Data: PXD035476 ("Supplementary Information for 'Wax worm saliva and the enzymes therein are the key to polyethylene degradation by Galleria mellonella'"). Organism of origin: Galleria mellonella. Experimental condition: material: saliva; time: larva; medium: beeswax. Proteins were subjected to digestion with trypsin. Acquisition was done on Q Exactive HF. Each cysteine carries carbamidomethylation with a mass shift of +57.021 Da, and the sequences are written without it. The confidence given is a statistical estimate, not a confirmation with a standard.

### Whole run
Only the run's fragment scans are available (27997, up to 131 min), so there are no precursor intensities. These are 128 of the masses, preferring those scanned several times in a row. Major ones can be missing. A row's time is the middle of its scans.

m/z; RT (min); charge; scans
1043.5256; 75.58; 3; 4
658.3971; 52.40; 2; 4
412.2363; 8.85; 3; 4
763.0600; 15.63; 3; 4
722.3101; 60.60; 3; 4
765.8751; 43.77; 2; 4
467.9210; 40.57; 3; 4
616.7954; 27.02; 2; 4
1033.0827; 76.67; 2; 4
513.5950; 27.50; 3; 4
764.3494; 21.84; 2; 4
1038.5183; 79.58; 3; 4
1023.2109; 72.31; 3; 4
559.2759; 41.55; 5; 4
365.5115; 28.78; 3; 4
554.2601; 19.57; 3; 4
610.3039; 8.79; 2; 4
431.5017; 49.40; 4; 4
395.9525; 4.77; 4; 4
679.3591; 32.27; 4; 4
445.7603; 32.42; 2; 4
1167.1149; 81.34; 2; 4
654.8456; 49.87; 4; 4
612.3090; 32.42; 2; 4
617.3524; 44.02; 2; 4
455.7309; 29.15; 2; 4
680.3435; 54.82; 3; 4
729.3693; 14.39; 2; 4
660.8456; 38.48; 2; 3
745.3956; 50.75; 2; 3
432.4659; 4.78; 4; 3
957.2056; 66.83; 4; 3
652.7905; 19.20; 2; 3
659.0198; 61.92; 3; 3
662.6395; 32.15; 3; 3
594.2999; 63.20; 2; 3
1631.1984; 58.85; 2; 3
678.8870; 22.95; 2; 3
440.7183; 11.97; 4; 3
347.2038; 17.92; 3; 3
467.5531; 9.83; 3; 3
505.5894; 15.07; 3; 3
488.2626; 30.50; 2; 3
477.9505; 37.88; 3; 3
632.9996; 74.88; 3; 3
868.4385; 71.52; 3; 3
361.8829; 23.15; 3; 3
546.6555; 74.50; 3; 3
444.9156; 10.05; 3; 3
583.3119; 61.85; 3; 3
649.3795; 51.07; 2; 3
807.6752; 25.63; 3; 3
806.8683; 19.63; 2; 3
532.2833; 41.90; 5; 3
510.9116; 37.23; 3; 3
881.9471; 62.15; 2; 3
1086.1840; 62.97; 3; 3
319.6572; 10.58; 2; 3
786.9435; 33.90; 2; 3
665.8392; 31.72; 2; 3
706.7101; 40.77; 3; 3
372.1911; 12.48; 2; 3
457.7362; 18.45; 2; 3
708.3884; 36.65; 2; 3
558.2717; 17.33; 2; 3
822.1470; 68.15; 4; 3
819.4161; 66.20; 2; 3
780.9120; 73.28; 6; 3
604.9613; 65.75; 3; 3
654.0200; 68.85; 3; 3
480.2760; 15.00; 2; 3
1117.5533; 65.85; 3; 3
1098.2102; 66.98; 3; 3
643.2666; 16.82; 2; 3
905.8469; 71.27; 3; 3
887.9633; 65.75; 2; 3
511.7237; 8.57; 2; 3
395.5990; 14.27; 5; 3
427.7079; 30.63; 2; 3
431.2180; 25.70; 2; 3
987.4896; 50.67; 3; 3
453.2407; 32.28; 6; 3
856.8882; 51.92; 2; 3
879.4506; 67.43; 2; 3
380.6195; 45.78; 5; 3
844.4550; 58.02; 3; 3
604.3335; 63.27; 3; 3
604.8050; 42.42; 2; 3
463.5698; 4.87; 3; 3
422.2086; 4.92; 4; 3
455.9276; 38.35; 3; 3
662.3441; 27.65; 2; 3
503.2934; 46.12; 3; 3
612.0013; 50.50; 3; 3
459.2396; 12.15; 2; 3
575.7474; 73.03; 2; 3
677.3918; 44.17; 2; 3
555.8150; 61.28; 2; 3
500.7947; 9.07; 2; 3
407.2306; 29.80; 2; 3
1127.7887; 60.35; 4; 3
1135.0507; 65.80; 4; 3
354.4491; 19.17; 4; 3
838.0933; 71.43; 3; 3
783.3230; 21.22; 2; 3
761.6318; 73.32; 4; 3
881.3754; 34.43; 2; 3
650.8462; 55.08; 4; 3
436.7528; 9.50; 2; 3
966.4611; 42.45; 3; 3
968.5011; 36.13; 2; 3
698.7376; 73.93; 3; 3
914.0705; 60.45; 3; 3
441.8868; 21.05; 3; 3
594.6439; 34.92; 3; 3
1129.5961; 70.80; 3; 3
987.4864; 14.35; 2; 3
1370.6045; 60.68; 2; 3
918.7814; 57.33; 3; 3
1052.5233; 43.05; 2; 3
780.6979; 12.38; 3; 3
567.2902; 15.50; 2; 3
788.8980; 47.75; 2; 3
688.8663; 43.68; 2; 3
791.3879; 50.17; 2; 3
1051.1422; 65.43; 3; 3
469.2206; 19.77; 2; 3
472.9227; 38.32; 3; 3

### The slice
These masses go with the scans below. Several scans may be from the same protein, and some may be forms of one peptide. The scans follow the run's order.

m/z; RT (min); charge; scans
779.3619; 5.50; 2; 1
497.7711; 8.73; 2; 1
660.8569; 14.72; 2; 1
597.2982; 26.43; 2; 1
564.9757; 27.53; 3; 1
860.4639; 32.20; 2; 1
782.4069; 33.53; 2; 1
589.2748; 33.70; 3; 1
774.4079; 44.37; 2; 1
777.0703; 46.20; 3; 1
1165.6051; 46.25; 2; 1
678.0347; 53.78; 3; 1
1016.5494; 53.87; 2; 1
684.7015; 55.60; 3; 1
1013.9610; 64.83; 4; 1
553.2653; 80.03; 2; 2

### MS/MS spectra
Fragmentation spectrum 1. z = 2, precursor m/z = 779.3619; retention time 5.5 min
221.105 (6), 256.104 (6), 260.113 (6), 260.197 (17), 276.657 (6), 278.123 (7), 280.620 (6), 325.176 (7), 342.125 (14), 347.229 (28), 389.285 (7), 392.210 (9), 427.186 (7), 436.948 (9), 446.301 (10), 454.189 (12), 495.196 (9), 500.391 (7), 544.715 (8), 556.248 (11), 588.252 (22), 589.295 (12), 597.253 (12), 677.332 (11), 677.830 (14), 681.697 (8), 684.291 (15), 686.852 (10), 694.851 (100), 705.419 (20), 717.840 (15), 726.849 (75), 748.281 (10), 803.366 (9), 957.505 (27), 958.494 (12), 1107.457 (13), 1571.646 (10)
Assignments: -
Proposed peptide: not identified

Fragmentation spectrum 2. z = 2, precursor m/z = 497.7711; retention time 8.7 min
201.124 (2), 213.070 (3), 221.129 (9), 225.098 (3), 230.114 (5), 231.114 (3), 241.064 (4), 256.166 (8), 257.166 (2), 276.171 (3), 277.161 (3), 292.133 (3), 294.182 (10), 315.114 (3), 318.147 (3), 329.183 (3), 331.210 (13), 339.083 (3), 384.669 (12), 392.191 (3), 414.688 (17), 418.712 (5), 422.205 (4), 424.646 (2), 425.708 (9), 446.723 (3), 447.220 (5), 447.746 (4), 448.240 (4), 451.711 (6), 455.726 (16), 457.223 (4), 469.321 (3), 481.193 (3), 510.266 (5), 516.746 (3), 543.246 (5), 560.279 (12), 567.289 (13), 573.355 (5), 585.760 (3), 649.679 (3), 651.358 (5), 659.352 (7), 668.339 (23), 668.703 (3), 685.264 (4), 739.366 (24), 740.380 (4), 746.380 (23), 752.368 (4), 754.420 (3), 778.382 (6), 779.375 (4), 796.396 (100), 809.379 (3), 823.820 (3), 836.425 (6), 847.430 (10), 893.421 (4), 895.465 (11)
Assignments: y2 at 276.171 | y4 at 510.266 | y5 at 567.289 | y6 at 668.339 | y7 at 739.366 | y8 at 796.396 | y9 at 895.465 | y9++ at 448.240 | b3 at 256.166 | y3-NH3 at 422.205 | y8-H2O at 778.382 | y8-NH3 at 779.375 | GAT internal at 230.114 | VGAT internal at 329.183
Proposed peptide: VVGATGAYTR
ID confidence: very strong, 99%
Other possibilities: none
Protein: Laminin subunit beta-1 (LOC113523401, A0A6J1X9Q1)

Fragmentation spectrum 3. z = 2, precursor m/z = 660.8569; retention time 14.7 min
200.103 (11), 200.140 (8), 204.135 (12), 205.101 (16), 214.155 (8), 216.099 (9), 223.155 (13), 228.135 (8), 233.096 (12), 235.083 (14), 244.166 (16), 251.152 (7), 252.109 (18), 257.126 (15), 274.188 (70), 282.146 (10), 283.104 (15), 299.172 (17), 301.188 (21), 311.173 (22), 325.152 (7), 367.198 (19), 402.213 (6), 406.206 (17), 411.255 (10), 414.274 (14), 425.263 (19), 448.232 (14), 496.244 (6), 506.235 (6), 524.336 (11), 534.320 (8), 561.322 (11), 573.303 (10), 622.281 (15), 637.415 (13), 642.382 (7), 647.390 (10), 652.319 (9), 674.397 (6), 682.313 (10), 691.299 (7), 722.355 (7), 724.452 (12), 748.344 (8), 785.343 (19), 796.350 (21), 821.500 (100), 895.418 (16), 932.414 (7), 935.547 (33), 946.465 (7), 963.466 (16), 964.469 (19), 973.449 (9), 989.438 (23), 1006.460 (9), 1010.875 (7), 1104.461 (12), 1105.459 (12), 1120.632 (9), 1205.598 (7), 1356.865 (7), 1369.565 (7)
Assignments: y3 at 425.263 | y4 at 524.336 | y5 at 637.415 | y6 at 724.452 | y7 at 821.500 | y7++ at 411.255 | y8 at 935.547 | y10 at 1120.632 | AGQ internal at 257.126 | PSLVHL internal at 647.390
Proposed peptide: EAGQNPSLVHLR
ID confidence: very strong, 99%
Other possibilities: none
Protein: Chymotrypsin BII-like (LOC113520178, A0ABM3N4F6)

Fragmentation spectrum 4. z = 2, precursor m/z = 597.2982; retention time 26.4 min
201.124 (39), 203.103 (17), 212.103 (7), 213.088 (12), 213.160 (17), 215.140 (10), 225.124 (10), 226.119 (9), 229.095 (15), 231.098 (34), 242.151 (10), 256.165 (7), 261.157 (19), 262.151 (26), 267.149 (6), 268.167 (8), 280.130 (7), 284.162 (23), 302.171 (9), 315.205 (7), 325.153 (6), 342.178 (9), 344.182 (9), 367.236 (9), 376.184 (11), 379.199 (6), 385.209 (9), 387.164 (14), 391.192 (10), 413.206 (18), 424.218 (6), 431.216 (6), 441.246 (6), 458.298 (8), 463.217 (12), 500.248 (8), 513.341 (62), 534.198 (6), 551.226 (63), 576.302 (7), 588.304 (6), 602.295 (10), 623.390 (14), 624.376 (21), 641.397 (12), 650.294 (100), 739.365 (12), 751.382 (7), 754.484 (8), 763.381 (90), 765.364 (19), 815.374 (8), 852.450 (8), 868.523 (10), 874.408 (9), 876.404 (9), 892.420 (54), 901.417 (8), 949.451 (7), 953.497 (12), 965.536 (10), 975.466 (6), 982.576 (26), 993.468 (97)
Assignments: y2 at 262.151 | y3 at 391.192 | y4 at 551.226 | y5 at 650.294 | y6 at 763.381 | y7 at 892.420 | y8 at 993.468 | b2 at 201.124 | b3 at 302.171 | b4 at 431.216 | y4-NH3 at 534.198 | y7-H2O at 874.408 | y8-H2O at 975.466 | b3-H2O at 284.162 | b4-H2O at 413.206 | TE-CO internal at 203.103 | TE-H2O internal at 213.088 | LT internal at 215.140 | TE internal at 231.098 | LTE internal at 344.182
Proposed peptide: SLTEIVCESR
ID confidence: very strong, 99%
Other possibilities: none
Protein: Laminin subunit beta-1 (LOC113523401, A0A6J1X9Q1)
Probably co-isolated: LVNNIQPGLVK [z=2] - b2 at 213.160 | b4 at 441.246 | y5 at 513.341 | y6 at 641.397 | y7 at 754.484 | y8 at 868.523 | y9 at 982.576

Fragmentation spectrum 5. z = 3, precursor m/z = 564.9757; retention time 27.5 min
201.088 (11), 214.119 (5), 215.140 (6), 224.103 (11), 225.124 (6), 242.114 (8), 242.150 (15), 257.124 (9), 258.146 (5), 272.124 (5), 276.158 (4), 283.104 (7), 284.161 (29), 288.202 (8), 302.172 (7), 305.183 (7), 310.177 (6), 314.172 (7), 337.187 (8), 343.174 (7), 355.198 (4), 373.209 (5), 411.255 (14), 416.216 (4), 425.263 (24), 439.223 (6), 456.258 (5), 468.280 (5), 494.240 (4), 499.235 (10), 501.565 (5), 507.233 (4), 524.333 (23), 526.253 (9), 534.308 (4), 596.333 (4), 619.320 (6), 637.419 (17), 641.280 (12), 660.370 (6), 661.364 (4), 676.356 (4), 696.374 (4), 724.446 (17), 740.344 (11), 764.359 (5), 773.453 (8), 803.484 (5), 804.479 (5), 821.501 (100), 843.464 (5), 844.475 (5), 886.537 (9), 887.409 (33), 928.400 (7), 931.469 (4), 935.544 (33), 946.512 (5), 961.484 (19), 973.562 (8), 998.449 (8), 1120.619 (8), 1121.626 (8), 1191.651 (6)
Against scan 3, the neutral mass is about 372.21 Da heavier. The peaks in common include that scan's y3, y4, y5, y6, y7, y7++, y8 and y10.
Assignments: y2 at 288.202 | y3 at 425.263 | y4 at 524.333 | y5 at 637.419 | y6 at 724.446 | y7 at 821.501 | y7++ at 411.255 | y8 at 935.544 | y8++ at 468.280 | y10 at 1120.619 | y11 at 1191.651 | y11++ at 596.333 | y13++ at 696.374 | b3 at 302.172 | b4 at 373.209 | y7-H2O at 803.484 | y7-NH3 at 804.479 | b3-H2O at 284.161 | b4-H2O at 355.198 | AE internal at 201.088 | TL internal at 215.140 | AGQ internal at 257.124 | AEA internal at 272.124 | LAE internal at 314.172 | PSLVH internal at 534.308 | y10 M+1 at 1121.626
Proposed peptide: STLAEAGQNPSLVHLR
ID confidence: very strong, 99%
Other possibilities: none
Protein: Chymotrypsin BII-like (LOC113520178, A0ABM3N4F6)

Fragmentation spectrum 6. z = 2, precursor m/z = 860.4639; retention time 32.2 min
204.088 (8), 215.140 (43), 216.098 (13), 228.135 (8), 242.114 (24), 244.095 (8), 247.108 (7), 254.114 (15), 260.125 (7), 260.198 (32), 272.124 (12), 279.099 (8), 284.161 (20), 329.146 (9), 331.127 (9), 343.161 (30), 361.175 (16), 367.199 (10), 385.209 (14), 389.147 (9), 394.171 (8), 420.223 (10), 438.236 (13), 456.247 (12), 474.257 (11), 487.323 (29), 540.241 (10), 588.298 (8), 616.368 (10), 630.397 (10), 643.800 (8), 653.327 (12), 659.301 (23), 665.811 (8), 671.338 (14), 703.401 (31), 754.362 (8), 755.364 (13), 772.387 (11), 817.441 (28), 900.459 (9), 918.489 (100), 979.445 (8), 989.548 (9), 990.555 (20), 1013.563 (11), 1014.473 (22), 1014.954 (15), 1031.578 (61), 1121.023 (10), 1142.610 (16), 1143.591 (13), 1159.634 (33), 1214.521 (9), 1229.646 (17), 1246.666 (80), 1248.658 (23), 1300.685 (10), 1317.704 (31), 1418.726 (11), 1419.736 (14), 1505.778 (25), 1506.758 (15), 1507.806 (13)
Assignments: y2 at 260.198 | y4 at 487.323 | y5 at 616.368 | y6 at 703.401 | y7 at 817.441 | y8 at 918.489 | y9 at 1031.578 | y10 at 1159.634 | y11 at 1246.666 | y12 at 1317.704 | y14 at 1505.778 | b2 at 215.140 | b5 at 474.257 | y9-H2O at 1013.563 | y10-NH3 at 1142.610 | y11-NH3 at 1229.646 | y12-NH3 at 1300.685 | b3-H2O at 284.161 | b4-H2O at 385.209 | b5-H2O at 456.247 | b7-H2O at 671.338 | SQ internal at 216.098 | NI internal at 228.135 | STA-H2O internal at 242.114 | EN internal at 244.095 | STA internal at 260.125 | NSE internal at 331.127 | TSTA internal at 361.175
Proposed peptide: ITSTASQLTNSENIIK
ID confidence: very strong, 99%
Other possibilities: none
Protein: Laminin subunit beta-1 (LOC113523401, A0A6J1X9Q1)

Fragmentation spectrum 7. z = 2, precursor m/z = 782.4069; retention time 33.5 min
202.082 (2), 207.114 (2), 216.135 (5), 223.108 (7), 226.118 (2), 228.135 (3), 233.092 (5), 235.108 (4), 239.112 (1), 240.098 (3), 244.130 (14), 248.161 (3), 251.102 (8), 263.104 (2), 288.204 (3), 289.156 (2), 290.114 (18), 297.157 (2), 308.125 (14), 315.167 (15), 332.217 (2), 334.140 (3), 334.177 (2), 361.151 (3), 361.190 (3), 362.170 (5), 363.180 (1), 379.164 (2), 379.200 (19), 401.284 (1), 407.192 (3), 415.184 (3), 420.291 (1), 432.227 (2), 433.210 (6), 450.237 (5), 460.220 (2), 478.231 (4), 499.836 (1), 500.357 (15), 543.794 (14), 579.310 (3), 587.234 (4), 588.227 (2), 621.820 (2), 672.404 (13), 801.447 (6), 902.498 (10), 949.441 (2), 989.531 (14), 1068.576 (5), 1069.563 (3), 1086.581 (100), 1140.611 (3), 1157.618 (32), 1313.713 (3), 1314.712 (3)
Assignments: y2 at 288.204 | y3 at 401.284 | y4 at 500.357 | y6 at 672.404 | y7 at 801.447 | y8 at 902.498 | y9 at 989.531 | y10 at 1086.581 | y10++ at 543.794 | y11 at 1157.618 | y11++ at 579.310 | y13 at 1313.713 | b2 at 251.102 | b3 at 308.125 | b4 at 407.192 | b5 at 478.231 | b10 at 949.441 | y10-H2O at 1068.576 | y10-NH3 at 1069.563 | b2-H2O at 233.092 | b3-H2O at 290.114 | b5-H2O at 460.220 | a2 at 223.108 | a4 at 379.200 | a5 at 450.237 | SGV-H2O internal at 226.118 | GVA internal at 228.135 | SGV internal at 244.130 | SGVA internal at 315.167 | PSTE internal at 415.184 | PSTEGD internal at 587.234 | y13 M+1 at 1314.712
Proposed peptide: YSGVAPSTEGDVILR
ID confidence: very strong, 99%
Other possibilities: none
Protein: Laminin subunit beta-1 (LOC113523401, A0A6J1X9Q1)

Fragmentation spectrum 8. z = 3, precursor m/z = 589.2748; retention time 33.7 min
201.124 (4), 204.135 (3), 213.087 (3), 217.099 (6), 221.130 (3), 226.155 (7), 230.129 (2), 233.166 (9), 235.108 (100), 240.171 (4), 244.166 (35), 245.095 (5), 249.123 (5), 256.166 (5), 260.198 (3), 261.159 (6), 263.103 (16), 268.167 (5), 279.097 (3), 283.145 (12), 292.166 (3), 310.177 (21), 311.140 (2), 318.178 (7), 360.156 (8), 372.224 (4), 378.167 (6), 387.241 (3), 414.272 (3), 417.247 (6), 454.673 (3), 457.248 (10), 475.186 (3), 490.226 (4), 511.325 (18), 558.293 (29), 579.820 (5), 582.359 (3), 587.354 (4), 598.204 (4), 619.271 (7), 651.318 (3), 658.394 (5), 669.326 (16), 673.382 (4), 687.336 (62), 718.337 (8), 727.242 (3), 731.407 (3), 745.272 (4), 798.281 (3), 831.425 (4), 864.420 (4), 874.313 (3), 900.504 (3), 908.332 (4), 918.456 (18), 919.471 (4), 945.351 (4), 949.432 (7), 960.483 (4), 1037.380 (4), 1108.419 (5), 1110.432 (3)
Assignments: y2 at 244.166 | y4 at 414.272 | y5 at 511.325 | y5++ at 256.166 | y6 at 658.394 | b2 at 311.140 | b7 at 908.332 | b7++ at 454.673 | b8 at 1037.380 | b9 at 1108.419 | y2-H2O at 226.155 | a2 at 283.145
Proposed peptide: YFAHNCDEAFPGIPK
ID confidence: very strong, 99%
Other possibilities: none
Protein: Laminin subunit beta-1 (LOC113523401, A0A6J1X9Q1)

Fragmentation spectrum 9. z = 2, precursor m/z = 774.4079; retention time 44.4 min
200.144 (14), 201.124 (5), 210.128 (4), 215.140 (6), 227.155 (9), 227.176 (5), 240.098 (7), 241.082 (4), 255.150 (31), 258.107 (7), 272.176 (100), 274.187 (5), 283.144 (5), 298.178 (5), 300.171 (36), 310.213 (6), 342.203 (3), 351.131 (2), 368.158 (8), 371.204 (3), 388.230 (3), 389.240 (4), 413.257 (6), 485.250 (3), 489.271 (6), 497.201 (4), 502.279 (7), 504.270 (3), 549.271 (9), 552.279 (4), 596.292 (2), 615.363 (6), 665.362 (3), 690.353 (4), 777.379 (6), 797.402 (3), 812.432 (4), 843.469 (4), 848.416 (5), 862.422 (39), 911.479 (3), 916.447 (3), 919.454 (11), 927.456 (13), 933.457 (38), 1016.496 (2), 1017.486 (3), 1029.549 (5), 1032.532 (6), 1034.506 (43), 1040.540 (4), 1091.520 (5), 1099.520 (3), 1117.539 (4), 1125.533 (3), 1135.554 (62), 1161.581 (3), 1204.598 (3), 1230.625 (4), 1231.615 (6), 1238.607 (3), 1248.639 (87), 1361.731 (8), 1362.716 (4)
Assignments: y2 at 274.187 | y3 at 388.230 | y4 at 502.279 | y5 at 615.363 | y7 at 862.422 | y9 at 1034.506 | y10 at 1135.554 | y11 at 1248.639 | y12 at 1361.731 | b2 at 300.171 | b3 at 413.257 | b8 at 933.457 | y3-NH3 at 371.204 | y4-NH3 at 485.250 | y8-NH3 at 916.447 | y9-H2O at 1016.496 | y9-NH3 at 1017.486 | y10-H2O at 1117.539 | y11-H2O at 1230.625 | y11-NH3 at 1231.615 | a2 at 272.176 | LT internal at 215.140 | IL internal at 227.176
Proposed peptide: WILTTASCLNNVR
ID confidence: very strong, 99%
Other possibilities: none
Protein: Chymotrypsin BII-like (LOC113520178, A0ABM3N4F6)
Probably co-isolated: EQQEIAASWDLEK [z=2] - b2 at 258.107 | y3 at 389.240 | y4 at 504.270 | y6 at 777.379 | y7 at 848.416 | y8 at 919.454 | y9 at 1032.532 | y10 at 1161.581

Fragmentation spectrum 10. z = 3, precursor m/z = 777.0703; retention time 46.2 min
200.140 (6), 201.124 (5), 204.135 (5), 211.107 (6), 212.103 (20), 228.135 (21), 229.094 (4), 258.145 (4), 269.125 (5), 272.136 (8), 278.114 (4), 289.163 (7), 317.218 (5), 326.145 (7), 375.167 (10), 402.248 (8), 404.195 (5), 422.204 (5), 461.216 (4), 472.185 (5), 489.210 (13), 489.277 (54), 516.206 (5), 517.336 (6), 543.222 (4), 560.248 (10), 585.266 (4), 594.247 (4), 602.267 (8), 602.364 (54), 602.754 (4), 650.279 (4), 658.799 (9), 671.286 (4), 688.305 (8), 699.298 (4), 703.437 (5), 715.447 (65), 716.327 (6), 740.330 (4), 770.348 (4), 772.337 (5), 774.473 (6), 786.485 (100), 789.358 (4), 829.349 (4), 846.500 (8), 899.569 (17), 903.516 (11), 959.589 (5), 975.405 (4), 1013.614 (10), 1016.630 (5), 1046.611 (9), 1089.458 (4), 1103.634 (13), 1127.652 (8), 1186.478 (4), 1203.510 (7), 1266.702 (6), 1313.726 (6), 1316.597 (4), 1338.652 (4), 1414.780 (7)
Assignments: y2 at 289.163 | y3 at 402.248 | y4 at 489.277 | y5 at 602.364 | y6 at 715.447 | y7 at 786.485 | y8 at 899.569 | y9 at 1013.614 | y10 at 1127.652 | y12 at 1313.726 | y13 at 1414.780 | b2 at 228.135 | b12 at 1316.597 | y2-NH3 at 272.136 | b2-NH3 at 211.107 | b4-NH3 at 422.204 | b5-NH3 at 585.266 | b7-NH3 at 770.348 | a2 at 200.140 | IS internal at 201.124 | NP internal at 212.103 | NN internal at 229.094 | NY internal at 278.114 | NPN internal at 326.145 | PNY internal at 375.167 | NPNY internal at 489.210 | PNYNA internal at 560.248 | PNYNAQ internal at 688.305
Proposed peptide: INPNYNAQTGENNLALISINR
ID confidence: very strong, 99%
Other possibilities: none
Protein: Chymotrypsin BII-like (LOC113520178, A0ABM3N4F6)

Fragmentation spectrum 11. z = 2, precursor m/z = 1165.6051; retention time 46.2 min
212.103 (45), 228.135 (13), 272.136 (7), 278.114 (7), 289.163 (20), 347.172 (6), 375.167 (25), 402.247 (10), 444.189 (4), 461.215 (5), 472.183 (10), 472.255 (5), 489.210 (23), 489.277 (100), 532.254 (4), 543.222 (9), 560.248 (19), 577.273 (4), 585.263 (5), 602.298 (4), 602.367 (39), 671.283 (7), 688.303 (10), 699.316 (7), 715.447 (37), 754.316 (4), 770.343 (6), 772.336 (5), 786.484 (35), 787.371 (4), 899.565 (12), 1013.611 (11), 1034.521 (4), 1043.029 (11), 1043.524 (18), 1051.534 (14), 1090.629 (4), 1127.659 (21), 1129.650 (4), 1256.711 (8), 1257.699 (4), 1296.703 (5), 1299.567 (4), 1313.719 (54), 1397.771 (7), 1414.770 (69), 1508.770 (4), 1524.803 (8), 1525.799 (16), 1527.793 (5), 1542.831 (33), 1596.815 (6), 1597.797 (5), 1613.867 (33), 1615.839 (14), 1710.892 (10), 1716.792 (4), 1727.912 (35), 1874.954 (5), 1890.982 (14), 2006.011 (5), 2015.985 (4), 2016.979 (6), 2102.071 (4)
Assignments: y2 at 289.163 | y3 at 402.247 | y4 at 489.277 | y5 at 602.367 | y6 at 715.447 | y7 at 786.484 | y8 at 899.565 | y9 at 1013.611 | y10 at 1127.659 | y11 at 1256.711 | y12 at 1313.719 | y13 at 1414.770 | y14 at 1542.831 | y15 at 1613.867 | y16 at 1727.912 | y17 at 1890.982 | y19 at 2102.071 | y19++ at 1051.534 | b2 at 228.135 | b5 at 602.298 | b7 at 787.371 | y2-NH3 at 272.136 | y4-NH3 at 472.255 | y12-NH3 at 1296.703 | y14-H2O at 1524.803 | y14-NH3 at 1525.799 | y16-NH3 at 1710.892 | y19-NH3++ at 1043.029 | b5-NH3 at 585.263 | b6-NH3 at 699.316 | b7-NH3 at 770.343 | b12-NH3 at 1299.567 | NP internal at 212.103 | NY internal at 278.114 | PNY internal at 375.167 | NPNY internal at 489.210 | PNYNA internal at 560.248 | PNYNAQ internal at 688.303 | y19-NH3++ M+1 at 1043.524
Proposed peptide: INPNYNAQTGENNLALISINR as its M+1 isotope
ID confidence: very strong, 99%
Other possibilities: none
Protein: Chymotrypsin BII-like (LOC113520178, A0ABM3N4F6)

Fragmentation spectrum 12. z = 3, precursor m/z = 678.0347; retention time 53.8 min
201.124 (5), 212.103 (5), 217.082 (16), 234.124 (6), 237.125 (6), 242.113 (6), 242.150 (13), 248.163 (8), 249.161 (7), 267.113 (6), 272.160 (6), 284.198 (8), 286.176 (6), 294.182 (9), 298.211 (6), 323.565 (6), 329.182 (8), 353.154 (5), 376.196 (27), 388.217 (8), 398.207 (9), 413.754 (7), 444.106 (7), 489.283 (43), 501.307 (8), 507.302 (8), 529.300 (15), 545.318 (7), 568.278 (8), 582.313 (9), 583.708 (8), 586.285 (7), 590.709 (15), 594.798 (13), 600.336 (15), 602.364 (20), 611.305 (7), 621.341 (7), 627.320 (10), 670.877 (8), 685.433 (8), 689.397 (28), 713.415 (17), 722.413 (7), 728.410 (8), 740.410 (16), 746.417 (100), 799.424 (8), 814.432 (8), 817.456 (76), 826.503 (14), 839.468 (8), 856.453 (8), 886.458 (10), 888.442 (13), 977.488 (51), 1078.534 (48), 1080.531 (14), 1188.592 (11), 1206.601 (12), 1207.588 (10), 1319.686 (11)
Assignments: y3 at 376.196 | y4 at 489.283 | y5 at 602.364 | y6 at 689.397 | y7 at 746.417 | y8 at 817.456 | y9 at 977.488 | y10 at 1078.534 | y11 at 1206.601 | y12 at 1319.686 | b3 at 298.211 | b7 at 600.336 | b8 at 713.415 | b9 at 826.503 | y7-H2O at 728.410 | y11-H2O at 1188.592 | y11-H2O++ at 594.798 | SL internal at 201.124 | LQ internal at 242.150 | TGL internal at 272.160 | GLL internal at 284.198 | AIGS internal at 329.182
Proposed peptide: IAIGSTGLLQTCAGSLINSR
ID confidence: very strong, 99%
Other possibilities: none
Protein: Chymotrypsin BII-like (LOC113520178, A0ABM3N4F6)

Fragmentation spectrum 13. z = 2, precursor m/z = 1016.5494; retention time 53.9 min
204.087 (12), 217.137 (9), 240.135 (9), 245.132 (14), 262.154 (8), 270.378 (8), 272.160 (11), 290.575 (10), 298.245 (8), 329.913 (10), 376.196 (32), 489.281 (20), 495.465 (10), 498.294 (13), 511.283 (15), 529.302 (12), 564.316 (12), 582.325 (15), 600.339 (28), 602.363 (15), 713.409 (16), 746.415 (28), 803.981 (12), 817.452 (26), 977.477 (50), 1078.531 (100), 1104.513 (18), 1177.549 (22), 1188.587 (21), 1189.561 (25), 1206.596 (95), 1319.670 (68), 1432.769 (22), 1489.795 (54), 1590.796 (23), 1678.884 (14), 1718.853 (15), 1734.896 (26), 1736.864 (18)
Same neutral mass as scan 12, at another charge and at about the same time. The peaks in common include scan 12's y4, y5, y7, y8, y9, y10, y11 and y12.
Assignments: y2 at 262.154 | y3 at 376.196 | y4 at 489.281 | y5 at 602.363 | y7 at 746.415 | y8 at 817.452 | y9 at 977.477 | y10 at 1078.531 | y11 at 1206.596 | y12 at 1319.670 | y13 at 1432.769 | y14 at 1489.795 | y15 at 1590.796 | y17 at 1734.896 | b7 at 600.339 | b8 at 713.409 | y11-H2O at 1188.587 | y11-NH3 at 1189.561 | b7-H2O at 582.325 | TGL internal at 272.160
Proposed peptide: IAIGSTGLLQTCAGSLINSR
ID confidence: very strong, 99%
Other possibilities: none
Protein: Chymotrypsin BII-like (LOC113520178, A0ABM3N4F6)

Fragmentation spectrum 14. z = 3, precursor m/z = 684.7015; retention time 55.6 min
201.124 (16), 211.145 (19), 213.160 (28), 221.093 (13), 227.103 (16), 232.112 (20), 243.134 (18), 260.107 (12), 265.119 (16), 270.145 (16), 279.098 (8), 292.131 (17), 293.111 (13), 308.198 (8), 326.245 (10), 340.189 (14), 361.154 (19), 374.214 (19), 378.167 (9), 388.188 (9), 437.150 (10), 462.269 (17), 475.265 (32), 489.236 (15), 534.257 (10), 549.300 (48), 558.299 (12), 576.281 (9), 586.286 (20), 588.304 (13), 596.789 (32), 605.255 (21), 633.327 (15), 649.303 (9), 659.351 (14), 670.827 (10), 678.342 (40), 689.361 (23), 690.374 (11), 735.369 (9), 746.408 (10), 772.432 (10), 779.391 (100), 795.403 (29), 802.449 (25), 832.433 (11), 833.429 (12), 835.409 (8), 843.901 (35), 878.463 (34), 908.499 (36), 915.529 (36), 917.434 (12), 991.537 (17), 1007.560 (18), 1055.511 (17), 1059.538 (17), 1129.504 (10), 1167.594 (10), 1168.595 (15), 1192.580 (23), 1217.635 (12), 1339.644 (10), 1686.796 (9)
Assignments: y4 at 462.269 | y5 at 549.300 | y6 at 678.342 | y7 at 779.391 | y8 at 878.463 | y9 at 991.537 | y11 at 1217.635 | b2 at 221.093 | b3 at 292.131 | b5 at 534.257 | b6 at 633.327 | b7 at 746.408 | b10 at 1059.538 | PEL internal at 340.189
Proposed peptide: YGALEVISPELVTESSTVR as its M+2 isotope
ID confidence: very strong, 99%
Other possibilities: none
Protein: Chymotrypsin BII-like (LOC113520178, A0ABM3N4F6)

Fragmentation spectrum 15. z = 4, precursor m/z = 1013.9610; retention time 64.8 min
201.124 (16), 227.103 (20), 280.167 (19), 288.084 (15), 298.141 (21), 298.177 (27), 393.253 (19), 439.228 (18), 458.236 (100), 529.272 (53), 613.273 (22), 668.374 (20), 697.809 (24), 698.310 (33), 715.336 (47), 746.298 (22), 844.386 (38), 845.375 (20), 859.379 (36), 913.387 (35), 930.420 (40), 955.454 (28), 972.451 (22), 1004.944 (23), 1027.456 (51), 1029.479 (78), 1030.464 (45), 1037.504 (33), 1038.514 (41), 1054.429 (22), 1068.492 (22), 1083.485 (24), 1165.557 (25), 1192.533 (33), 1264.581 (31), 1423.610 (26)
Assignments: y4 at 458.236 | y5 at 529.272 | y7 at 715.336 | y8 at 844.386 | y9 at 972.451 | y10 at 1029.479 | y11 at 1192.533 | y13 at 1423.610 | y20++ at 1083.485 | b7 at 746.298 | b8 at 859.379 | b9 at 930.420 | b10 at 1027.456 | y7-NH3 at 698.310 | b9-NH3 at 913.387 | SL internal at 201.124 | PE internal at 227.103 | PEA internal at 298.141
Proposed peptide: NVESSDNIAPVSLADADGELPEAANFCAYGQEGEAPGER as its M+3 isotope
ID confidence: strong, 90%
Other possibilities: none
Protein: Chymotrypsin BII-like (LOC113520178, A0ABM3N4F6)

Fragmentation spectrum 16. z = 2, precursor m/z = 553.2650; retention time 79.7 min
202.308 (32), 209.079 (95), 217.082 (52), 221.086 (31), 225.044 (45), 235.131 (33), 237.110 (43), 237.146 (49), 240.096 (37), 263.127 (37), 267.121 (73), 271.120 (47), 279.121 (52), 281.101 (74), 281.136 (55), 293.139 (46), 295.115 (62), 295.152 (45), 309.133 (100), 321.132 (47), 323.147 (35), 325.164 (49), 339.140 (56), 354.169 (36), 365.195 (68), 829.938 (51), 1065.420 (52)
Assignments: -
Proposed peptide: no confident match

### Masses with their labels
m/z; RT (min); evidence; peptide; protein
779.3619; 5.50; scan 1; not assigned; -
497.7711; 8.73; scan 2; VVGATGAYTR; Laminin subunit beta-1 (A0A6J1X9Q1)
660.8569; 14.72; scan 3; EAGQNPSLVHLR; Chymotrypsin BII-like (A0ABM3N4F6)
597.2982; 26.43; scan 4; SLTEIVCESR; Laminin subunit beta-1 (A0A6J1X9Q1)
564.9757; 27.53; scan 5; STLAEAGQNPSLVHLR; Chymotrypsin BII-like (A0ABM3N4F6)
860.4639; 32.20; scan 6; ITSTASQLTNSENIIK; Laminin subunit beta-1 (A0A6J1X9Q1)
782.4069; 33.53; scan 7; YSGVAPSTEGDVILR; Laminin subunit beta-1 (A0A6J1X9Q1)
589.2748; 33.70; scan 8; YFAHNCDEAFPGIPK; Laminin subunit beta-1 (A0A6J1X9Q1)
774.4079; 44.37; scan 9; WILTTASCLNNVR; Chymotrypsin BII-like (A0ABM3N4F6)
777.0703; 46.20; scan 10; INPNYNAQTGENNLALISINR; Chymotrypsin BII-like (A0ABM3N4F6)
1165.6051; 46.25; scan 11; INPNYNAQTGENNLALISINR as its M+1 isotope; Chymotrypsin BII-like (A0ABM3N4F6)
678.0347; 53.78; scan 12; IAIGSTGLLQTCAGSLINSR; Chymotrypsin BII-like (A0ABM3N4F6)
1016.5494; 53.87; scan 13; IAIGSTGLLQTCAGSLINSR; Chymotrypsin BII-like (A0ABM3N4F6)
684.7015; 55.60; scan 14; YGALEVISPELVTESSTVR as its M+2 isotope; Chymotrypsin BII-like (A0ABM3N4F6)
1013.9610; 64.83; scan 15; NVESSDNIAPVSLADADGELPEAANFCAYGQEGEAPGER as its M+3 isotope; Chymotrypsin BII-like (A0ABM3N4F6)
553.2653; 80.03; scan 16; not assigned; -

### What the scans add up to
- Scans 2, 4, 6, 7 and 8: 5 peptides of Laminin subunit beta-1 (LOC113523401, A0A6J1X9Q1). These scans cover residues 173-187, 192-216, 1213-1222 and 1542-1557 of its 1781 residues.
- Scans 3, 5, 9, 10, 11, 12, 13, 14 and 15: 7 peptides of Chymotrypsin BII-like (LOC113520178, A0ABM3N4F6). These scans cover residues 27-75 and 81-159 of its 247 residues.